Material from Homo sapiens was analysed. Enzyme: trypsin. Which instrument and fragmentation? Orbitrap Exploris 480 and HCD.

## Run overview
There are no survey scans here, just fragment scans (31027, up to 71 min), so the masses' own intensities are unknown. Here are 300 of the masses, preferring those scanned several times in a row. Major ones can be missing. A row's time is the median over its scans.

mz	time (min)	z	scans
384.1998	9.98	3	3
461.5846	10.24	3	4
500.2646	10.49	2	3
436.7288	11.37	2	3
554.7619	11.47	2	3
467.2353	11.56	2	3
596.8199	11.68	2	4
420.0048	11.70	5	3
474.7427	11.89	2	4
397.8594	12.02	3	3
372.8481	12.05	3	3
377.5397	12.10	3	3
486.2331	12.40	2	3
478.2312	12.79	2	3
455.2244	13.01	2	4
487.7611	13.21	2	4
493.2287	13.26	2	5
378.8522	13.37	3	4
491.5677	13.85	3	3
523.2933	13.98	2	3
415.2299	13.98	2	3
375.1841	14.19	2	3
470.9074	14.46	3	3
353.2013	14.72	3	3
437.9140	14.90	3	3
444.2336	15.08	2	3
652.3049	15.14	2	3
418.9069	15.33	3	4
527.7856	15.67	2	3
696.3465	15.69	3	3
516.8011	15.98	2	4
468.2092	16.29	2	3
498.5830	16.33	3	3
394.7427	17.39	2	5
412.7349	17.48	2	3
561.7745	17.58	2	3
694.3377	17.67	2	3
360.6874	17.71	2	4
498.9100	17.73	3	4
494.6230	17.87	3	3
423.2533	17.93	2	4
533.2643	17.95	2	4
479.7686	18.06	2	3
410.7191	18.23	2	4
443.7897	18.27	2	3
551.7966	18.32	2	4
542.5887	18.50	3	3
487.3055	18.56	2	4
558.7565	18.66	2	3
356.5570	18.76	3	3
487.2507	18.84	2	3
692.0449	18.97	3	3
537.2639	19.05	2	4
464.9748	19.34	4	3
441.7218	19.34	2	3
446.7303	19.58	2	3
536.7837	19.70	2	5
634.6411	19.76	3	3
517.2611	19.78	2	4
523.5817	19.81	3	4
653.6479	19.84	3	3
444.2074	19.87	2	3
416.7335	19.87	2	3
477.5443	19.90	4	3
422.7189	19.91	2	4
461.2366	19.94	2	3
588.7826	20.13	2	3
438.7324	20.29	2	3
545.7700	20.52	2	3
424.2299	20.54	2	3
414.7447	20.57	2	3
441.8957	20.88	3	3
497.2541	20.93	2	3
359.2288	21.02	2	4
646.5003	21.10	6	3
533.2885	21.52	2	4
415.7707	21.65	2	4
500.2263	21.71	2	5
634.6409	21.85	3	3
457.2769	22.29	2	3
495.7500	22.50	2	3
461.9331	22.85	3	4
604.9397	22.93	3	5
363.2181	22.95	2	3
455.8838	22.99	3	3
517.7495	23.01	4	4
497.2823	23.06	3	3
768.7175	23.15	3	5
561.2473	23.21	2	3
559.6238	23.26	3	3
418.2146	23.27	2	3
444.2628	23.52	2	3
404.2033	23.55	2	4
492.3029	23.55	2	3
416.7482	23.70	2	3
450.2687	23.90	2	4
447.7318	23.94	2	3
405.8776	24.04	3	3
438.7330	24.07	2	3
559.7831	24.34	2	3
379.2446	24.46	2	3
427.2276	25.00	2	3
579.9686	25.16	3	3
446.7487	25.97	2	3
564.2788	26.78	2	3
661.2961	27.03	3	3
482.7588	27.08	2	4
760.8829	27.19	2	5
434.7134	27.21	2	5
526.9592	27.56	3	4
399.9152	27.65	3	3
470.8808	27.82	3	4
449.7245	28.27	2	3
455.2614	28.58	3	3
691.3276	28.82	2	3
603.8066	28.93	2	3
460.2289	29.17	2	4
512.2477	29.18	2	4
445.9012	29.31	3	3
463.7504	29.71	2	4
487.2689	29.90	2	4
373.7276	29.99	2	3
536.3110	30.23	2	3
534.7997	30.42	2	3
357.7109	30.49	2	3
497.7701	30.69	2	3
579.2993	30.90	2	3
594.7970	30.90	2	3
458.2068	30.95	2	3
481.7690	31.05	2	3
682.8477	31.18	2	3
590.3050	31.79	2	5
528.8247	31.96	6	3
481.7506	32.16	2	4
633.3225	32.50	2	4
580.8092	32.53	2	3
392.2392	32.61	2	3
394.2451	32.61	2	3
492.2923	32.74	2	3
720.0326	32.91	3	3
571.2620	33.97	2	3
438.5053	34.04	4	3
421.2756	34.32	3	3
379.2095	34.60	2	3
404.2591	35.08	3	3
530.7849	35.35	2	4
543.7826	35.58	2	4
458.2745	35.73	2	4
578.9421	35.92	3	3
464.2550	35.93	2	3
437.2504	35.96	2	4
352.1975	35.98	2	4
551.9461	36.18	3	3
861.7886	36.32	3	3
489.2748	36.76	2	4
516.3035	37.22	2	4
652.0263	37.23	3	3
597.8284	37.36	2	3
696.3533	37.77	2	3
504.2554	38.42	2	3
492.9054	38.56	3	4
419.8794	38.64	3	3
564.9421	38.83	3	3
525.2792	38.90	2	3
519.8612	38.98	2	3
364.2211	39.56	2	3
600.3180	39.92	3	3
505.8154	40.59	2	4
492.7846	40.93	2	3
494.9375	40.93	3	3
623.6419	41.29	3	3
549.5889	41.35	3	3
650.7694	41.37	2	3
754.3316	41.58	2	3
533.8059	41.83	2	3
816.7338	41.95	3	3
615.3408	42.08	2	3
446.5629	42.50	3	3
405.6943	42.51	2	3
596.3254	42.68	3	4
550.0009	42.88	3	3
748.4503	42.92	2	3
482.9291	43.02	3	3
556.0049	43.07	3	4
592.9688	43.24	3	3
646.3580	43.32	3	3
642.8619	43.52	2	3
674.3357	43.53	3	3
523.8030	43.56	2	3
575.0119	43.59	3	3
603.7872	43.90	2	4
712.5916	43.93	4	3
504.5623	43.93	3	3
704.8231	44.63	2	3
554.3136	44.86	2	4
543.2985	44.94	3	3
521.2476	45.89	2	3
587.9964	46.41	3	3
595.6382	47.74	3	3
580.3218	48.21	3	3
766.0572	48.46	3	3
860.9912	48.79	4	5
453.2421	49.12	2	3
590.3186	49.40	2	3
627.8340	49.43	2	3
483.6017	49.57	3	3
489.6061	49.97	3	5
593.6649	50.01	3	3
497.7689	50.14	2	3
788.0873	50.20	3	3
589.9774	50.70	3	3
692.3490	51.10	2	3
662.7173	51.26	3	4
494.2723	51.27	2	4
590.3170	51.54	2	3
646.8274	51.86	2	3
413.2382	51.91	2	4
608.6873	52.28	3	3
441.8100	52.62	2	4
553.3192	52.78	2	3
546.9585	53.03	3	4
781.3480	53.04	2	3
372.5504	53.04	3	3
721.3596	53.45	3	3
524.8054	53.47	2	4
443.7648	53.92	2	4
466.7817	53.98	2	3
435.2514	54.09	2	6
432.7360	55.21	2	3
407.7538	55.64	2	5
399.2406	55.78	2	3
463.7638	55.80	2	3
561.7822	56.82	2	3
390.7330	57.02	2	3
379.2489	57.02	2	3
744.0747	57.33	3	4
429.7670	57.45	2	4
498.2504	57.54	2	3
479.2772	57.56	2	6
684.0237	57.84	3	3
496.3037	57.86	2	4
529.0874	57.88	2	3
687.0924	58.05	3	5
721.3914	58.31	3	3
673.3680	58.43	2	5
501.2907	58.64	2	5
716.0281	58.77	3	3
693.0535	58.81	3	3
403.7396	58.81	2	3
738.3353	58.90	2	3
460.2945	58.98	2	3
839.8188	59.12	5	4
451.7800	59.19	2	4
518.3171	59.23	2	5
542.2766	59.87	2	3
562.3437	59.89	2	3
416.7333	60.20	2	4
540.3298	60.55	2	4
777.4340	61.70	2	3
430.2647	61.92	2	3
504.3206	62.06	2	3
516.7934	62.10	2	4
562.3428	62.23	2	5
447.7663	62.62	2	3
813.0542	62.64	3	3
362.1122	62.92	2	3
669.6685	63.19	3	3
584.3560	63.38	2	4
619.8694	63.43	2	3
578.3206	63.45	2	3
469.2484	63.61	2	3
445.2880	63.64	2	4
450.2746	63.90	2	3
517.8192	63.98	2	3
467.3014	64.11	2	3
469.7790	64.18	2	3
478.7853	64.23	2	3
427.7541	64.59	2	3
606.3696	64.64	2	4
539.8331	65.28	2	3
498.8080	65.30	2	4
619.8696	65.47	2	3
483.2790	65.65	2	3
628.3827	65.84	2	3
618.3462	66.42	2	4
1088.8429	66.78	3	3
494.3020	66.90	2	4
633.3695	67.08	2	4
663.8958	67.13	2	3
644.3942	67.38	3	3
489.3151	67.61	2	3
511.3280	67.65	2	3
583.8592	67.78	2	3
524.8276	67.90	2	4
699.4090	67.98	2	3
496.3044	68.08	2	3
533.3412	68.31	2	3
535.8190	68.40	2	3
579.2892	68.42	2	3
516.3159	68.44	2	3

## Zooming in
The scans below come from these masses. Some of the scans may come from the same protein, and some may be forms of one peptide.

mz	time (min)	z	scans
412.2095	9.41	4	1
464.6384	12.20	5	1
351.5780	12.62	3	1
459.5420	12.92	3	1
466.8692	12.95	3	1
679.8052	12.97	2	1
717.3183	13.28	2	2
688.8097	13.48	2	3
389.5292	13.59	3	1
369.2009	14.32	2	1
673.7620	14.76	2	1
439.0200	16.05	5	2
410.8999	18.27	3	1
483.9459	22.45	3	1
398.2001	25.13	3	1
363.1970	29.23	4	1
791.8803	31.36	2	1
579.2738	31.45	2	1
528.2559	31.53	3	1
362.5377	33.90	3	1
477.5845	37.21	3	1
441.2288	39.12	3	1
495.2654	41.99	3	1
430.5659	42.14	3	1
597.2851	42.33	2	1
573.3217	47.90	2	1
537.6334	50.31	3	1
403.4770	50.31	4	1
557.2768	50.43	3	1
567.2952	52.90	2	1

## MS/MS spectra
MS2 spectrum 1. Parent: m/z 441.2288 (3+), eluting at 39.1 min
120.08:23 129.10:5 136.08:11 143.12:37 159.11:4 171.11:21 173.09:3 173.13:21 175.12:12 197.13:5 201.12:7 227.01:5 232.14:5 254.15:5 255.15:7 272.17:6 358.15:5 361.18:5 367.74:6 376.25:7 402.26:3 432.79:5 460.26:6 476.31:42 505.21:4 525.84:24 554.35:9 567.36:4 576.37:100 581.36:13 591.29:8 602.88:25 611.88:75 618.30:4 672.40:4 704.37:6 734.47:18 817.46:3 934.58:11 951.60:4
Putative peptide: FGYHIIMVEGR
How sure: 99%
Source protein: Peptidyl-prolyl cis-trans isomerase NIMA-interacting 4 (PIN4, Q9Y237)
Explained peaks: 120.08 imm. F, 136.08 imm. Y, 175.12 y1+, 232.14 y2+, 361.18 y3+, 460.26 y4+, 505.21 b4+, 591.29 y5+, 618.30 b5+, 704.37 y6+, 817.46 y7+

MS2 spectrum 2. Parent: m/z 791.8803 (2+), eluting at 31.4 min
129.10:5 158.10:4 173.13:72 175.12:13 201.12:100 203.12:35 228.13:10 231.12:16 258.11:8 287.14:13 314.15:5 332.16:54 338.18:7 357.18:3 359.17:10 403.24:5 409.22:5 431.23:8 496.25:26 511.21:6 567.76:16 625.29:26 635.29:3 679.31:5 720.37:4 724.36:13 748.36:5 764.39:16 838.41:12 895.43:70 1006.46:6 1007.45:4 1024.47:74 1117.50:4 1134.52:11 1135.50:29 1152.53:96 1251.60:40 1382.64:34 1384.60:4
Putative peptide: TVMVQEGNVESAYR
How sure: 99%
Source protein: Small ribosomal subunit protein bS21m (MRPS21, P82921)
Explained peaks: 173.13 a2+, 175.12 y1+, 201.12 b2+, 203.12 int(VM-CO), 228.13 int(VQ), 231.12 int(VM), 258.11 int(QE), 314.15 b3-H2O+, 332.16 b3+, 338.18 y2+, 357.18 int(VQE), 359.17 int(MVQ), 403.24 a4+, 409.22 y3+, 431.23 b4+, 496.25 y4+, 567.76 y10-H2O++, 625.29 y5+, 724.36 y6+, 838.41 y7+, 895.43 y8+, 1006.46 y9-H2O+, 1007.45 y9-NH3+, 1024.47 y9+, 1134.52 y10-H2O+, 1135.50 y10-NH3+, 1152.53 y10+, 1251.60 y11+, 1382.64 y12+

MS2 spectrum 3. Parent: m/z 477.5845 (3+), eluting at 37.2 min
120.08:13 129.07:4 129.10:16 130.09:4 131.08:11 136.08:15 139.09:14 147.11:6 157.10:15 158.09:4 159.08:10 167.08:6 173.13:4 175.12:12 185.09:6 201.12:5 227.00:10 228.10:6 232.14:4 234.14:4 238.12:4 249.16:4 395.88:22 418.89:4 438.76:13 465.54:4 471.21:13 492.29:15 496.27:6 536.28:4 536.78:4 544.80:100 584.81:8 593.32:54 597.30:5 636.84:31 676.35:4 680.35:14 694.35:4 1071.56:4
Putative peptide: ASSPPDRIDIFGR
How sure: 99%
Source protein: Arginine and glutamate-rich protein 1 (ARGLU1, Q9NWB6)
Explained peaks: 120.08 imm. F, 131.08 a2+, 157.10 int(SP-CO), 158.09 y1-NH3+, 159.08 b2+, 167.08 int(SP-H2O), 175.12 y1+, 185.09 int(SP), 228.10 b3-H2O+, 232.14 y2+, 395.88 y10+++, 438.76 y7++, 492.29 y4+, 496.27 y8++, 536.28 y9-NH3++, 536.78 y9-NH3++ iso1, 544.80 y9++, 584.81 y10-NH3++, 593.32 y10++, 597.30 int(PDRID), 636.84 y11++, 680.35 y12++, 694.35 int(PPDRID), 1071.56 y9-NH3+

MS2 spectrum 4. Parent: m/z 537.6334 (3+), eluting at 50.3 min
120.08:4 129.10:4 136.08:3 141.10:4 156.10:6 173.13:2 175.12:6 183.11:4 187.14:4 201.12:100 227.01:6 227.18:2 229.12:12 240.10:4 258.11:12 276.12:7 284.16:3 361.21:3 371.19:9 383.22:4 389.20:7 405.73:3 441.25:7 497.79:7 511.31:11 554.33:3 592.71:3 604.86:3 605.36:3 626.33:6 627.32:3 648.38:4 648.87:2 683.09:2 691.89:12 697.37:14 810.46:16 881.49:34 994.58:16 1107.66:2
Putative peptide: DISSTLIALADKHAR
How sure: 99%
Source protein: a variant or close relative of Metastasis-associated protein MTA1 (MTA1, Q13330)
Explained peaks: 175.12 y1+, 201.12 a2+, 227.18 int(LI), 229.12 b2+, 258.11 int(SST-H2O), 276.12 int(SST), 371.19 int(ALAD), 383.22 y3+, 389.20 int(ISST), 405.73 y7++, 441.25 y8++, 497.79 y9++, 511.31 y4+, 554.33 y10++, 604.86 y11++, 605.36 y11++ iso1, 626.33 y5+, 648.38 y12++, 691.89 y13++, 697.37 y6+, 810.46 y7+, 881.49 y8+, 994.58 y9+, 1107.66 y10+

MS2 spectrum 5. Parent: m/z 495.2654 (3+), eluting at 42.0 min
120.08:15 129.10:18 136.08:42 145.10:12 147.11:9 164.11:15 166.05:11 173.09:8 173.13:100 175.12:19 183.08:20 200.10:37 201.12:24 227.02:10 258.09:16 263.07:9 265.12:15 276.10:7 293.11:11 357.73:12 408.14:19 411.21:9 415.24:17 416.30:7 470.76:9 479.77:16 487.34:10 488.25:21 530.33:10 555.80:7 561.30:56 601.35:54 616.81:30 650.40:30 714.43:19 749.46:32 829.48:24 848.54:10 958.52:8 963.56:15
Putative peptide: no peptide assigned
Part of the spectrum fits: TVTAM(+15.99)DVVYALKR [z=3] - 175.12 y1+, 201.12 b2+, 416.30 y3+, 487.34 y4+, 650.40 y5+, 749.46 y6+, 848.54 y7+, 963.56 y8+

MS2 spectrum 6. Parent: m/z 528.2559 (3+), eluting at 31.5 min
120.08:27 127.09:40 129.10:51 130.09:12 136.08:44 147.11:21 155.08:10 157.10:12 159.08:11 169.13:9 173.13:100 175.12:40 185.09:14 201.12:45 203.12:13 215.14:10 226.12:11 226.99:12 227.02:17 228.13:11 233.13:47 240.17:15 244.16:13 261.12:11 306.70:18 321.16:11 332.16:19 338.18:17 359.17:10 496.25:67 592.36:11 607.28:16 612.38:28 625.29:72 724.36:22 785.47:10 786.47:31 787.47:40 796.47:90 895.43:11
The same neutral mass as scan 2, in a different charge state and at about the same time. Shared peaks include that scan's b2+, b3+, y1+, y2+, y4+, y5+, y6+ and y8+.
Putative peptide: TVMVQEGNVESAYR
How sure: 99%
Source protein: Small ribosomal subunit protein bS21m (MRPS21, P82921)
Explained peaks: 136.08 imm. Y, 159.08 int(SA), 173.13 a2+, 175.12 y1+, 201.12 b2+, 228.13 int(VQ), 321.16 y2-NH3+, 332.16 b3+, 338.18 y2+, 359.17 int(MVQ), 496.25 y4+, 607.28 y5-H2O+, 625.29 y5+, 724.36 y6+, 895.43 y8+

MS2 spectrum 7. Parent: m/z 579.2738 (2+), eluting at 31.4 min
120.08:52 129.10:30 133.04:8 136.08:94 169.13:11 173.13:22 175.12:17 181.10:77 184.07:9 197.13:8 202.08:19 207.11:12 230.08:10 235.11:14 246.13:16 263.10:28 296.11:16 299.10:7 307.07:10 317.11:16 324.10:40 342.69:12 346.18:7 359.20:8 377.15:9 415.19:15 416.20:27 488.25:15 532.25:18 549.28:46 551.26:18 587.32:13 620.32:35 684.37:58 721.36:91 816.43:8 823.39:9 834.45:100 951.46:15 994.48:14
Putative peptide: YC(+57.02)LTAPNYR
How sure: 99%
Source protein: Transcription initiation factor TFIID subunit 9B (TAF9B, Q9HBM6) (or a close relative)
Explained peaks: 133.04 imm. C(cam), 136.08 imm. Y, 175.12 y1+, 296.11 a2+, 324.10 b2+, 532.25 y4-NH3+, 549.28 y4+, 620.32 y5+, 721.36 y6+, 816.43 y7-H2O+, 834.45 y7+, 994.48 y8+

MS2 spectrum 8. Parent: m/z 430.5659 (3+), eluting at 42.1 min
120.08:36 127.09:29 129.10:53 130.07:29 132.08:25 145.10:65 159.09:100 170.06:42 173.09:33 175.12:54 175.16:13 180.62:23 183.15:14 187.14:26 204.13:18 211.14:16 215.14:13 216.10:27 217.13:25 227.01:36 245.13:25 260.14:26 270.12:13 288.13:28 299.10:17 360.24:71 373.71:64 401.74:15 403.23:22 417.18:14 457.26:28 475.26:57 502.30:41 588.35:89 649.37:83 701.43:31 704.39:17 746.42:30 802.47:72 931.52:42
Putative peptide: ATWETILDGKR
How sure: 99%
Source protein: Polycomb protein SUZ12 (SUZ12, Q15022)
Explained peaks: 145.10 a2+, 159.09 imm. W, 173.09 b2+, 175.12 y1+, 180.62 y3++, 187.14 int(TI-CO), 215.14 int(TI), 260.14 int(TW-CO), 270.12 int(TW-H2O), 288.13 int(TW), 360.24 y3+, 401.74 y7++, 417.18 int(TWE), 475.26 y4+, 588.35 y5+, 701.43 y6+, 802.47 y7+, 931.52 y8+

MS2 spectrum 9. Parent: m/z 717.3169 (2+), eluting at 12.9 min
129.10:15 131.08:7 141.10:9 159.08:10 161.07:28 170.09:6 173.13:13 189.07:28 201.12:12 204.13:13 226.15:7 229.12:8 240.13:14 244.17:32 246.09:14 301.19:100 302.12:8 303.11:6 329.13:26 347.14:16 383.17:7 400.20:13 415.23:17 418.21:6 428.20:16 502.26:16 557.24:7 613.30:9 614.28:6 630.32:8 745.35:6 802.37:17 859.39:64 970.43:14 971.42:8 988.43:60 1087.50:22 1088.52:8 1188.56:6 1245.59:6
Putative peptide: unidentified

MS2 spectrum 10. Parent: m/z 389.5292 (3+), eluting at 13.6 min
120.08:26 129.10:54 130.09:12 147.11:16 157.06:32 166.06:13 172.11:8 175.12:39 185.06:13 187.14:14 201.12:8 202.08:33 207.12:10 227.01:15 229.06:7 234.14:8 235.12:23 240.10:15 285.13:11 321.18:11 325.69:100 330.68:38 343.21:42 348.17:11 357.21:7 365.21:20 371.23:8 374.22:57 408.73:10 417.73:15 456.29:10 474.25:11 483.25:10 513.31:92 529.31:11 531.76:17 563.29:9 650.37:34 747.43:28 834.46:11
Putative peptide: SNMSPHGLPAR
How sure: 99%
Source protein: Metastasis-associated protein MTA1 (MTA1, Q13330)
Explained peaks: 172.11 y3++, 175.12 y1+, 185.06 b2-NH3+, 202.08 b2+, 207.12 int(PH-CO), 235.12 int(PH), 325.69 y6++, 343.21 y3+, 374.22 y7++, 408.73 y8-H2O++, 417.73 y8++, 456.29 y4+, 474.25 y9-H2O++, 483.25 y9++, 513.31 y5+, 531.76 y10-NH3++, 650.37 y6+, 747.43 y7+, 834.46 y8+

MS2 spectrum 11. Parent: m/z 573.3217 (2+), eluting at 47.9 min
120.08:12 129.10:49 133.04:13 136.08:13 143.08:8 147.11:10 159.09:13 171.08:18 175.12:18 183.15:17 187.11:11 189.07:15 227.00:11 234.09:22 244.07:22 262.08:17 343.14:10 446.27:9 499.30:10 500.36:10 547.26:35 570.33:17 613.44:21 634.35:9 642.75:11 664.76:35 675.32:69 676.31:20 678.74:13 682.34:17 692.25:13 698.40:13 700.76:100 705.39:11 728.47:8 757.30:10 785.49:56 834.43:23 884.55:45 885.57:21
Putative peptide: C(+57.02)TVGDIVLLR
How sure: 99%
Source protein: Small ribosomal subunit protein uS17m (MRPS17, Q9Y2R5)
Explained peaks: 133.04 a1+, 175.12 y1+, 234.09 a2+, 244.07 b2-H2O+, 262.08 b2+, 343.14 b3-H2O+, 500.36 y4+, 613.44 y5+, 728.47 y6+, 785.49 y7+, 884.55 y8+

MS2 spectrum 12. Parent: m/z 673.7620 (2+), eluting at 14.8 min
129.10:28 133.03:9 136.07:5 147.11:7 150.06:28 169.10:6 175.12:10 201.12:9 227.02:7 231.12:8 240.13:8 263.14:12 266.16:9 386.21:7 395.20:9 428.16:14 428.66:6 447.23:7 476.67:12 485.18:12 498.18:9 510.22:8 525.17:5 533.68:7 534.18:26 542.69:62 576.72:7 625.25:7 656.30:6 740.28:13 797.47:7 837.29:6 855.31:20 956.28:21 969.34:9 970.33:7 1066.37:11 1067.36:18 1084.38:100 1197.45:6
Putative peptide: KHEDDDDNDIM
How sure: 99%
Source protein: Transcription initiation factor TFIID subunit 9B (TAF9B, Q9HBM6)
Explained peaks: 150.06 y1+, 263.14 y2+, 266.16 b2+, 395.20 b3+, 428.16 b7++, 476.67 b8-NH3++, 485.18 b8++, 510.22 b4+, 533.68 b9-H2O++, 534.18 b9-NH3++, 542.69 b9++, 625.25 b5+, 740.28 b6+, 837.29 y7+, 855.31 b7+, 969.34 b8+, 1066.37 b9-H2O+, 1067.36 b9-NH3+, 1084.38 b9+, 1197.45 b10+

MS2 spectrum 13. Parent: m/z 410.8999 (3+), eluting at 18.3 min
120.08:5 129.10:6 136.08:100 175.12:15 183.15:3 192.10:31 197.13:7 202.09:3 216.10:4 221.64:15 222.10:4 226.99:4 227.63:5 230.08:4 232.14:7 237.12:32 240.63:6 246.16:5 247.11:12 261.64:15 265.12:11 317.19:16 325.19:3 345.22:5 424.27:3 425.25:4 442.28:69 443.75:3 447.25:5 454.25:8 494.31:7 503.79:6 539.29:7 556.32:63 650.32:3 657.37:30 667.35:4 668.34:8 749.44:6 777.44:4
Putative peptide: (-18.01)-EILRPWHAAR
How sure: 30%
Other possibilities: another sequence or form (confidence 70%)
Source protein: Metastasis-associated protein MTA1 (MTA1, Q13330), if the peptide is right
Explained peaks: 175.12 y1+, 197.13 a2+, 227.63 y4++, 246.16 y2+, 317.19 y3+, 447.25 y7++, 454.25 y4+, 494.31 b4+, 503.79 y8++, 749.44 a6+, 777.44 b6+

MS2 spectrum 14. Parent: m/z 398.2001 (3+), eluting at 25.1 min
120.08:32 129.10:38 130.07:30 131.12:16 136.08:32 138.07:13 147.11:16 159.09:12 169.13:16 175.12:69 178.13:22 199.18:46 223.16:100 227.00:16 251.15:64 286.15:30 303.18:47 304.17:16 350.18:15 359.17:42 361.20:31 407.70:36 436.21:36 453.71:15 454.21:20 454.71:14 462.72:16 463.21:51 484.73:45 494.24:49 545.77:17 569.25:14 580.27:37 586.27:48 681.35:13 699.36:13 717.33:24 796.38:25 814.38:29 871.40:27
Putative peptide: HLAGYFNNTR
How sure: 90%
Source protein: Glutamate-rich protein 3 (ERICH3, Q5RHP9)
Explained peaks: 120.08 imm. F, 136.08 imm. Y, 175.12 y1+, 223.16 a2+, 251.15 b2+, 361.20 b4-H2O+, 407.70 y6++, 436.21 y7++, 462.72 y8-H2O++, 463.21 y8-NH3++, 796.38 y6-H2O+, 814.38 y6+, 871.40 y7+

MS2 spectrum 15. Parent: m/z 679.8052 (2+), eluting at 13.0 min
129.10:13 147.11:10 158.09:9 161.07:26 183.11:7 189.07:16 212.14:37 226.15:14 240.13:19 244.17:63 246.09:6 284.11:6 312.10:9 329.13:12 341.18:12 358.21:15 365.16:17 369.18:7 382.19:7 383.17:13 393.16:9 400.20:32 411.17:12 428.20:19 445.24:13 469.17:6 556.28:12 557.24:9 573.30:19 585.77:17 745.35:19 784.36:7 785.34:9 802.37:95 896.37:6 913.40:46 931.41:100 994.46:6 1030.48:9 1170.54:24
Putative peptide: GMGT(-18.01)VEGGDQSNPK
How sure: 90%
Source protein: Treacle protein (TCOF1, Q13428)
Explained peaks: 129.10 y1-H2O+, 147.11 y1+, 161.07 a2+, 183.11 int(T(-18.01)V), 189.07 b2+, 226.15 y2-H2O+, 240.13 int(GT(-18.01)V), 244.17 y2+, 246.09 b3+, 329.13 b4+, 341.18 y3-NH3+, 358.21 y3+, 369.18 int(GT(-18.01)VE), 400.20 a5+, 428.20 b5+, 445.24 y4+, 557.24 b6+, 573.30 y5+, 585.77 y12++, 745.35 y7+, 784.36 y8-H2O+, 785.34 y8-NH3+, 802.37 y8+, 913.40 y9-H2O+, 931.41 y9+, 1030.48 y10+, 1170.54 y12+

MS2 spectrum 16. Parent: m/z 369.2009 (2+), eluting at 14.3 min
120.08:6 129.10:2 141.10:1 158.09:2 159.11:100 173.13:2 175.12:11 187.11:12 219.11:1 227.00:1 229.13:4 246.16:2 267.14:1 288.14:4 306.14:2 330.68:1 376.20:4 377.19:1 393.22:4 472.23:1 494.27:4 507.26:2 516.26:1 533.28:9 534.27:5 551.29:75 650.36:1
Putative peptide: SVGTFAR
How sure: 99%
Source protein: Metastasis-associated protein MTA1 (MTA1, Q13330)
Explained peaks: 120.08 imm. F, 158.09 y1-NH3+, 159.11 a2+, 175.12 y1+, 187.11 b2+, 219.11 int(FA), 229.13 y2-NH3+, 246.16 y2+, 267.14 y5-H2O++, 288.14 int(GTF-H2O), 306.14 int(GTF), 376.20 y3-NH3+, 393.22 y3+, 494.27 y4+, 533.28 y5-H2O+, 534.27 y5-NH3+, 551.29 y5+, 650.36 y6+

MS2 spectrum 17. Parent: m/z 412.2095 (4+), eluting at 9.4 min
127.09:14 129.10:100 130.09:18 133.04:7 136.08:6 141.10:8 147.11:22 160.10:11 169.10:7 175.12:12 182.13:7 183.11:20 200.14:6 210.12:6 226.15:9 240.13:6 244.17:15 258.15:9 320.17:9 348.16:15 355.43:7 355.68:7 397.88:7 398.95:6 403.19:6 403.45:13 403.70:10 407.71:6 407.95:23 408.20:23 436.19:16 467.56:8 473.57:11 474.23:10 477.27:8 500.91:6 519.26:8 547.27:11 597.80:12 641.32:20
Putative peptide: QVHSTERPFKC(+57.02)EK
How sure: 99%
Source protein: Myc-associated zinc finger protein (MAZ, P56270)
Explained peaks: 129.10 y1-H2O+, 130.09 y1-NH3+, 133.04 imm. C(cam), 147.11 y1+, 200.14 a2+, 210.12 b2-H2O+, 258.15 y2-H2O+, 348.16 b3-NH3+, 355.43 y11++++, 355.68 y11++++ iso1, 407.71 precursor-H2O++++, 407.95 precursor-NH3++++, 408.20 precursor-NH3++++ iso1, 436.19 y3+, 473.57 y11+++, 474.23 int(STER), 547.27 y8++, 597.80 y9++, 641.32 y10++

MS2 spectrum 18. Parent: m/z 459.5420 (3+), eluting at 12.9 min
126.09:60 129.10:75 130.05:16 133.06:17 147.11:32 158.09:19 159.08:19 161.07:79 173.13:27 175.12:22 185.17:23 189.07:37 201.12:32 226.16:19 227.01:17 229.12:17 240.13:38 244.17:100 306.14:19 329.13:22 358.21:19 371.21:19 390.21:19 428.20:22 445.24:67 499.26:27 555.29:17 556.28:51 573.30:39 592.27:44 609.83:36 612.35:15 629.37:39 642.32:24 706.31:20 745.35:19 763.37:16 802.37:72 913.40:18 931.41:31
Relative to scan 15, the neutral mass is about 18.01 Da heavier. Recurring here: that scan's y1+, y2+, y3+, y4+, y5+, y7+, y8+ and y9+.
Putative peptide: GMGTVEGGDQSNPK
How sure: 99%
Source protein: Treacle protein (TCOF1, Q13428)
Explained peaks: 129.10 y1-H2O+, 147.11 y1+, 159.08 int(GT), 161.07 a2+, 173.13 int(TV-CO), 189.07 b2+, 201.12 int(TV), 226.16 y2-H2O+, 229.12 int(VE), 244.17 y2+, 329.13 b4-H2O+, 358.21 y3+, 428.20 b5-H2O+, 445.24 y4+, 555.29 y5-H2O+, 556.28 y5-NH3+, 573.30 y5+, 745.35 y7+, 802.37 y8+, 913.40 y9-H2O+, 931.41 y9+

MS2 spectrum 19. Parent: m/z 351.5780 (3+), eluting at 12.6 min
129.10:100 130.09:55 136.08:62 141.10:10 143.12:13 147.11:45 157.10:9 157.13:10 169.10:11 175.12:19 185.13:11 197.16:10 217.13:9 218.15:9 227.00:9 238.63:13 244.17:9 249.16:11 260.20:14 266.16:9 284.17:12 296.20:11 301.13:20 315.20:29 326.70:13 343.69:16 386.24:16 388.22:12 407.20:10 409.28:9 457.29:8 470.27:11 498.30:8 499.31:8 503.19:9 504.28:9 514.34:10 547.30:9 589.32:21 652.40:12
Putative peptide: KLALLKAPAK
How sure: 99%
Source protein: Leydig cell tumor 10 kDa protein homolog (C19orf53, Q9UNZ5)
Explained peaks: 129.10 y1-H2O+, 130.09 y1-NH3+, 147.11 y1+, 218.15 y2+, 249.16 y5-NH3++, 296.20 b3-NH3+, 315.20 y3+, 386.24 y4+, 409.28 b4-NH3+, 514.34 y5+

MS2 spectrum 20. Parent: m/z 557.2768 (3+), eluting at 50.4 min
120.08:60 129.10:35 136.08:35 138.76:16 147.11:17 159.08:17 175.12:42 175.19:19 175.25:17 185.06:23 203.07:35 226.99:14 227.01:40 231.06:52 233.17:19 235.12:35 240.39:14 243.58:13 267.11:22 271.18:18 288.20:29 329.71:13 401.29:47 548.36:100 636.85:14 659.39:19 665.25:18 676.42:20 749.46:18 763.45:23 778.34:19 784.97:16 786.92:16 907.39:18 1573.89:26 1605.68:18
Putative peptide: DDAPHELESQFILR
How sure: 99%
Source protein: Transcription initiation factor TFIID subunit 7 (TAF7, Q15545)
Explained peaks: 120.08 imm. F, 175.12 y1+, 203.07 a2+, 231.06 b2+, 235.12 int(PH), 267.11 int(HE), 271.18 y2-NH3+, 288.20 y2+, 401.29 y3+, 548.36 y4+, 659.39 y5-NH3+, 665.25 b6+, 676.42 y5+, 763.45 y6+, 778.34 b7+, 907.39 b8+

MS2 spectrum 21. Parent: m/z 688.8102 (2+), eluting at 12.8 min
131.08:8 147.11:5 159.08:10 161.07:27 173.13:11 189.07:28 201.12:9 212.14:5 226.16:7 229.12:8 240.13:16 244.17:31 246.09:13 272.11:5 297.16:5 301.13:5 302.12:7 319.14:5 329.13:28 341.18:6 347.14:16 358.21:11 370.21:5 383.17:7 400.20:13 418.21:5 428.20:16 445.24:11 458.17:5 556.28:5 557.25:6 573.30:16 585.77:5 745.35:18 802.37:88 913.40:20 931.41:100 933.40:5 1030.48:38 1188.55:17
The same neutral mass as scan 18, in a different charge state and at about the same time. Shared peaks include that scan's y1+, y2+, y3+, y4+, y5+, y7+, y8+ and y9+.
Putative peptide: GMGTVEGGDQSNPK
How sure: 99%
Source protein: Treacle protein (TCOF1, Q13428)
Explained peaks: 131.08 int(GT-CO), 147.11 y1+, 159.08 int(GT), 161.07 a2+, 173.13 int(TV-CO), 189.07 b2+, 201.12 int(TV), 226.16 y2-H2O+, 229.12 int(VE), 244.17 y2+, 246.09 b3+, 319.14 a4+, 329.13 b4-H2O+, 341.18 y3-NH3+, 347.14 b4+, 358.21 y3+, 428.20 b5-H2O+, 445.24 y4+, 573.30 y5+, 585.77 y12-H2O++, 745.35 y7+, 802.37 y8+, 913.40 y9-H2O+, 931.41 y9+, 1030.48 y10+, 1188.55 y12+

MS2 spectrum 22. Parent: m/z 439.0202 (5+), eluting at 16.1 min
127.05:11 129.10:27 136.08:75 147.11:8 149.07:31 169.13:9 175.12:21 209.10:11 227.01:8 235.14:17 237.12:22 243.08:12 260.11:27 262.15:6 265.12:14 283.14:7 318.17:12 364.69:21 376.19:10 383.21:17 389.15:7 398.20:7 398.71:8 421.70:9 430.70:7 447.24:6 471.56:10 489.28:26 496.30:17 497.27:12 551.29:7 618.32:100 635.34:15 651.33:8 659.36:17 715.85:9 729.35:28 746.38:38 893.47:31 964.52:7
Putative peptide: GDKPVTYEEAHAPHYIAHR
How sure: 99%
Source protein: Small ribosomal subunit protein uS3m (MRPS24, Q96EL2)
Explained peaks: 136.08 imm. Y, 175.12 y1+, 283.14 b3-H2O+, 383.21 y3+, 398.20 b4+, 398.71 y6++, 447.24 y7++, 496.30 y4+, 497.27 b5+, 551.29 y9++, 651.33 y11++, 659.36 y5+, 715.85 y12++, 893.47 y7+

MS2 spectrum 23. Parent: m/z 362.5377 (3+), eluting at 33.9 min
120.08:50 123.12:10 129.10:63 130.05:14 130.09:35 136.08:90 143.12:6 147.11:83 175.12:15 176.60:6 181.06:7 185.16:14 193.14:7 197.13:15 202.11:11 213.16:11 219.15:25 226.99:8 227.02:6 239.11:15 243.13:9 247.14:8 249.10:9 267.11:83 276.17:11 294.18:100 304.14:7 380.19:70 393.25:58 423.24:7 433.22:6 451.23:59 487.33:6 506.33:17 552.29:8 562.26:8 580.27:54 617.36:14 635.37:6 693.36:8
Putative peptide: HELAEIVFK
How sure: 99%
Source protein: Small ribosomal subunit protein uS17m (MRPS17, Q9Y2R5)
Explained peaks: 120.08 imm. F, 129.10 y1-H2O+, 130.09 y1-NH3+, 147.11 y1+, 185.16 int(IV-CO), 197.13 y3++, 213.16 int(IV), 219.15 int(VF-CO), 239.11 a2+, 243.13 int(EL), 247.14 int(VF), 249.10 b2-H2O+, 267.11 b2+, 276.17 y2-H2O+, 294.18 y2+, 380.19 b3+, 393.25 y3+, 423.24 a4+, 433.22 b4-H2O+, 451.23 b4+, 506.33 y4+, 562.26 b5-H2O+, 580.27 b5+, 617.36 y5-H2O+, 635.37 y5+, 693.36 b6+

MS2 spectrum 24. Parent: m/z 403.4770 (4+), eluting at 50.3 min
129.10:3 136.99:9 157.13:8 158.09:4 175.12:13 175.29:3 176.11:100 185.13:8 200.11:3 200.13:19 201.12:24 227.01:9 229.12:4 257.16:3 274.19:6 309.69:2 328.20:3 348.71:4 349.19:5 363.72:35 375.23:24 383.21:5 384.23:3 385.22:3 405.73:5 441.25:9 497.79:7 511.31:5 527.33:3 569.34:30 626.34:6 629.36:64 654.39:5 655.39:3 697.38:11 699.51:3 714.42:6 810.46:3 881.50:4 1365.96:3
Same neutral mass as scan 4, at another charge and at about the same time. The peaks in common include that scan's y4+, y5+, y6+, y7+, y7++, y8+, y8++ and y9++.
Putative peptide: DISSTLIALADKHAR
How sure: 99%
Source protein: a variant or close relative of Metastasis-associated protein MTA1 (MTA1, Q13330)
Explained peaks: 158.09 y1-NH3+, 175.12 y1+, 201.12 a2+, 229.12 b2+, 349.19 y6++, 383.21 y3+, 405.73 y7++, 441.25 y8++, 497.79 y9++, 511.31 y4+, 626.34 y5+, 697.38 y6+, 810.46 y7+, 881.50 y8+

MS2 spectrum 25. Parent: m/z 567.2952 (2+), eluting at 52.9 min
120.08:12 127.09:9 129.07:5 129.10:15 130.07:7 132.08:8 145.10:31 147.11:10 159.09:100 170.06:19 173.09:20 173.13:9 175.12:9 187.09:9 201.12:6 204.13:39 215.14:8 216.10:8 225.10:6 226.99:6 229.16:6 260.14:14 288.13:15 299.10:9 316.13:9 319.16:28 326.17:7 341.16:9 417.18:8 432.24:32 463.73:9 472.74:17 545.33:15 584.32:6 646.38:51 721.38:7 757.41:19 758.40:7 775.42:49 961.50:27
Relative to scan 8, the neutral mass is about 156.10 Da lighter. The peaks in common include scan 8's b2+. Shifted by that mass: scan 8's y3+ to 204.13 (y2+ here), y4+ to 319.16 (y3+ here), y5+ to 432.24 (y4+ here), y6+ to 545.33 (y5+ here), y7+ to 646.38 (y6+ here).
Putative peptide: ATWETILDGK
How sure: 99%
Source protein: Polycomb protein SUZ12 (SUZ12, Q15022)
Explained peaks: 129.10 y1-H2O+, 145.10 a2+, 147.11 y1+, 159.09 imm. W, 173.09 b2+, 204.13 y2+, 215.14 int(TI), 260.14 int(TW-CO), 288.13 int(TW), 316.13 int(WE), 319.16 y3+, 341.16 b3-H2O+, 417.18 int(TWE), 432.24 y4+, 472.74 y8-NH3++, 545.33 y5+, 646.38 y6+, 757.41 y7-H2O+, 775.42 y7+, 961.50 y8+

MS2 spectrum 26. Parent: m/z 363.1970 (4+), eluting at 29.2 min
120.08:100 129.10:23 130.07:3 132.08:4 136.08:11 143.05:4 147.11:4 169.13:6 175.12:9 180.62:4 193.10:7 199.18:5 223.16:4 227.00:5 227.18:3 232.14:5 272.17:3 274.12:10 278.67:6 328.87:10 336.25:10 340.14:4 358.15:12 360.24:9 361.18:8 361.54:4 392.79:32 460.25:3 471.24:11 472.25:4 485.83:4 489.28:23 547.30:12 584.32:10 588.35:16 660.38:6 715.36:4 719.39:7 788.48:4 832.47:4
Compared with scan 1, the neutral mass is about 128.09 Da heavier. Shifted by that mass: that scan's y2+ to 360.24 (y3+ here), y3+ to 489.28 (y4+ here), y4+ to 588.35 (y5+ here), y5+ to 719.39 (y6+ here), y6+ to 832.47 (y7+ here).
Putative peptide: FGYHIIMVEGRK
How sure: 99%
Source protein: Peptidyl-prolyl cis-trans isomerase NIMA-interacting 4 (PIN4, Q9Y237)
Explained peaks: 120.08 imm. F, 129.10 y1-H2O+, 136.08 imm. Y, 147.11 y1+, 180.62 y3++, 199.18 int(II-CO), 227.18 int(II), 358.15 int(GYH), 360.24 y3+, 361.54 y9+++, 471.24 int(GYHI), 472.25 y4-NH3+, 489.28 y4+, 588.35 y5+, 719.39 y6+, 832.47 y7+

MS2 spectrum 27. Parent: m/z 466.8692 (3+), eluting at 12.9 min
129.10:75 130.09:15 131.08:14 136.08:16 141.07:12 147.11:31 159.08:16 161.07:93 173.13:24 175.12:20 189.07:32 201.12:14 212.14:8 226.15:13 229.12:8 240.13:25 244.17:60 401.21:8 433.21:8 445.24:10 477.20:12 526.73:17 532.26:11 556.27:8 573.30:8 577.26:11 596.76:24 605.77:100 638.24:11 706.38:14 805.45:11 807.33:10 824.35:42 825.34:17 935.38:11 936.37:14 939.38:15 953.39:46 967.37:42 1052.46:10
Against scan 21, this peptide measures about 21.98 Da heavier. The peaks in common include that scan's b2+, y1+, y2+, y4+ and y5+. Shifted by that mass: that scan's y8+ to 824.35, y9+ to 953.39, y10+ to 1052.46.
Putative peptide: GMGTVEGGDQSNPK with a sodium ion in place of a proton (+21.982 Da) (unlocalised)
How sure: 90%
Source protein: Treacle protein (TCOF1, Q13428)
Explained peaks: 129.10 y1-H2O+, 130.09 y1-NH3+, 131.08 int(GT-CO), 141.07 int(GT-H2O), 147.11 y1+, 159.08 int(GT), 161.07 a2+, 173.13 int(TV-CO), 189.07 b2+, 201.12 int(TV), 226.15 y2-H2O+, 229.12 int(VE), 244.17 y2+, 445.24 y4+, 477.20 y9++, 526.73 y10++, 556.27 y5-NH3+, 573.30 y5+, 577.26 y11++, 596.76 y12-H2O++, 605.77 y12++, 807.33 y8-NH3+, 824.35 y8+, 935.38 y9-H2O+, 936.37 y9-NH3+, 953.39 y9+, 1052.46 y10+

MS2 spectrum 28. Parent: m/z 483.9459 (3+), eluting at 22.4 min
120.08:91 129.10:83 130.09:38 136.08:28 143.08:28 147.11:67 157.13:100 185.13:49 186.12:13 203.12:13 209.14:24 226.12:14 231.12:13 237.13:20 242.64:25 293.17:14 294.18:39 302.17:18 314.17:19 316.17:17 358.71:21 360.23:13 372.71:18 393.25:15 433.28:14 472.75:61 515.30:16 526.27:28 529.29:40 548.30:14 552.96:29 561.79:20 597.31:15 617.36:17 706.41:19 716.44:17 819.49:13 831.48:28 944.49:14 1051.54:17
Compared with scan 23, the neutral mass is about 364.22 Da heavier. Recurring here: scan 23's y1+, y2+ and y3+. Shifted by that mass: scan 23's b5+ to 944.49 (b8+ here).
Putative peptide: HVKHELAEIVFK
How sure: 99%
Source protein: Small ribosomal subunit protein uS17m (MRPS17, Q9Y2R5)
Explained peaks: 120.08 imm. F, 129.10 y1-H2O+, 130.09 y1-NH3+, 147.11 y1+, 157.13 int(LA-CO), 185.13 int(LA), 209.14 a2+, 237.13 b2+, 242.64 b4-H2O++, 294.18 y2+, 314.17 int(ELA), 316.17 b5++, 360.23 int(IVF), 372.71 b6++, 393.25 y3+, 472.75 b8++, 529.29 b9++, 617.36 y5-H2O+, 706.41 y6+, 819.49 y7+, 944.49 b8+

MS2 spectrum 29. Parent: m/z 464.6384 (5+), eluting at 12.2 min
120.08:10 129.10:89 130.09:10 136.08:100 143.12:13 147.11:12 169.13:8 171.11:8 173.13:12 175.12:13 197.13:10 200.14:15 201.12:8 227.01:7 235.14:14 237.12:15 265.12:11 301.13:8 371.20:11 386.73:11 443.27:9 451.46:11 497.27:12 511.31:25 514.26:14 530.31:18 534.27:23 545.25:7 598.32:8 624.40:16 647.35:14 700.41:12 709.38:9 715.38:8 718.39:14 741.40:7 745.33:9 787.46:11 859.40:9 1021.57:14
Relative to scan 22, the neutral mass is about 128.09 Da heavier. Shared peaks include scan 22's b5+. Shifted by that mass, divided by the ion's charge: that scan's y3+ to 511.31 (y4+ here), y4+ to 624.40 (y5+ here), y5+ to 787.46 (y6+ here), y7+ to 1021.57 (y8+ here), y11++ to 715.38 (y12++ here).
Putative peptide: GDKPVTYEEAHAPHYIAHRK
How sure: 90%
Source protein: Small ribosomal subunit protein uS3m (MRPS24, Q96EL2)
Explained peaks: 129.10 y1-H2O+, 130.09 y1-NH3+, 136.08 imm. Y, 147.11 y1+, 497.27 b5+, 511.31 y4+, 598.32 b6+, 624.40 y5+, 715.38 y12++, 787.46 y6+, 1021.57 y8+

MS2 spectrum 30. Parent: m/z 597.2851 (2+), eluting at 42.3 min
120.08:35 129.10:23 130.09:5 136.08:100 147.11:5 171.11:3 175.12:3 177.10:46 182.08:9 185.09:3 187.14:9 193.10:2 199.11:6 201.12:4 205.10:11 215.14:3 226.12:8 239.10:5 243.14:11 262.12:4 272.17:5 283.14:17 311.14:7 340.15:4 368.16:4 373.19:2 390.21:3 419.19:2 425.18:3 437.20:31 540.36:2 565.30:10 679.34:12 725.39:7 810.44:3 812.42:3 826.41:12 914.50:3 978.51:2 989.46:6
Putative peptide: GFYFNKPTGY
How sure: 99%
Source protein: Insulin-like growth factor 1 (IGF1, P05019)
Explained peaks: 120.08 imm. F, 136.08 imm. Y, 171.11 int(PT-CO), 177.10 a2+, 182.08 y1+, 199.11 int(PT), 205.10 b2+, 239.10 y2+, 243.14 int(NK), 262.12 int(FN), 283.14 int(FY-CO), 311.14 int(FY), 340.15 y3+, 368.16 b3+, 390.21 int(FNK), 419.19 y4-H2O+, 425.18 int(YFN), 437.20 y4+, 565.30 y5+, 679.34 y6+, 826.41 y7+, 989.46 y8+

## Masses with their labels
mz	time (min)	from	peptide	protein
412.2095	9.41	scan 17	QVHSTERPFKC(+57.02)EK	MAZ
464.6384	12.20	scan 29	GDKPVTYEEAHAPHYIAHRK	MRPS24
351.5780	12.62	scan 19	KLALLKAPAK	C19orf53
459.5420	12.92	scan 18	GMGTVEGGDQSNPK	TCOF1
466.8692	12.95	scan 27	GMGTVEGGDQSNPK and a sodium ion in place of a proton (+21.982 Da), position not fixed by the fragments	TCOF1
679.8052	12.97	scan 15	GMGT(-18.01)VEGGDQSNPK	TCOF1
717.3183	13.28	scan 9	unassigned	-
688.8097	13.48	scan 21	GMGTVEGGDQSNPK	TCOF1
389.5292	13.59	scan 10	SNMSPHGLPAR	MTA1
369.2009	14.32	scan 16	SVGTFAR	MTA1
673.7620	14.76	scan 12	KHEDDDDNDIM	TAF9B
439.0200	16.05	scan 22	GDKPVTYEEAHAPHYIAHR	MRPS24
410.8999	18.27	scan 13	(-18.01)-EILRPWHAAR (only a guess)	MTA1, if the peptide is right
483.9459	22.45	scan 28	HVKHELAEIVFK	MRPS17
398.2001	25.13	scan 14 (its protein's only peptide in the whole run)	HLAGYFNNTR	ERICH3 (rests on one peptide)
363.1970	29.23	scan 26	FGYHIIMVEGRK	PIN4
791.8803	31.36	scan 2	TVMVQEGNVESAYR	MRPS21
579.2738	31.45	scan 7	YC(+57.02)LTAPNYR	TAF9B (or a close relative)
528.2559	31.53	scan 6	TVMVQEGNVESAYR	MRPS21
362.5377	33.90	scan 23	HELAEIVFK	MRPS17
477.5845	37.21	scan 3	ASSPPDRIDIFGR	ARGLU1
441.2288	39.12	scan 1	FGYHIIMVEGR	PIN4
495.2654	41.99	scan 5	unassigned	-
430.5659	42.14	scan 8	ATWETILDGKR	SUZ12
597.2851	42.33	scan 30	GFYFNKPTGY	IGF1
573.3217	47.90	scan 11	C(+57.02)TVGDIVLLR	MRPS17
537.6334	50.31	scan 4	DISSTLIALADKHAR	a variant or close relative of MTA1
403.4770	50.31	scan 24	DISSTLIALADKHAR	a variant or close relative of MTA1
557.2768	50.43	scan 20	DDAPHELESQFILR	TAF7
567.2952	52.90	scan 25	ATWETILDGK	SUZ12

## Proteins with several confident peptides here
- Scans 1 and 26: 2 peptides of Peptidyl-prolyl cis-trans isomerase NIMA-interacting 4 (PIN4, Q9Y237). These scans cover residues 120-131 of its 131 residues.
- Scans 4, 10, 16 and 24: 3 peptides of Metastasis-associated protein MTA1 (MTA1, Q13330) or of its close relatives. Scan 13 may belong here too.
- Scans 7 and 12: 2 peptides of Transcription initiation factor TFIID subunit 9B (TAF9B, Q9HBM6). These scans cover residues 120-128 and 241-251 of its 251 residues. 1 of the peptides could also come from a close relative.
- Scans 8 and 25: 2 peptides of Polycomb protein SUZ12 (SUZ12, Q15022). These scans cover residues 332-342 of its 739 residues.
- Scans 11, 23 and 28: 3 peptides of Small ribosomal subunit protein uS17m (MRPS17, Q9Y2R5). These scans cover residues 58-67 and 76-87 of its 130 residues.
- Scans 22 and 29: 2 peptides of Small ribosomal subunit protein uS3m (MRPS24, Q96EL2). These scans cover residues 47-66 of its 167 residues.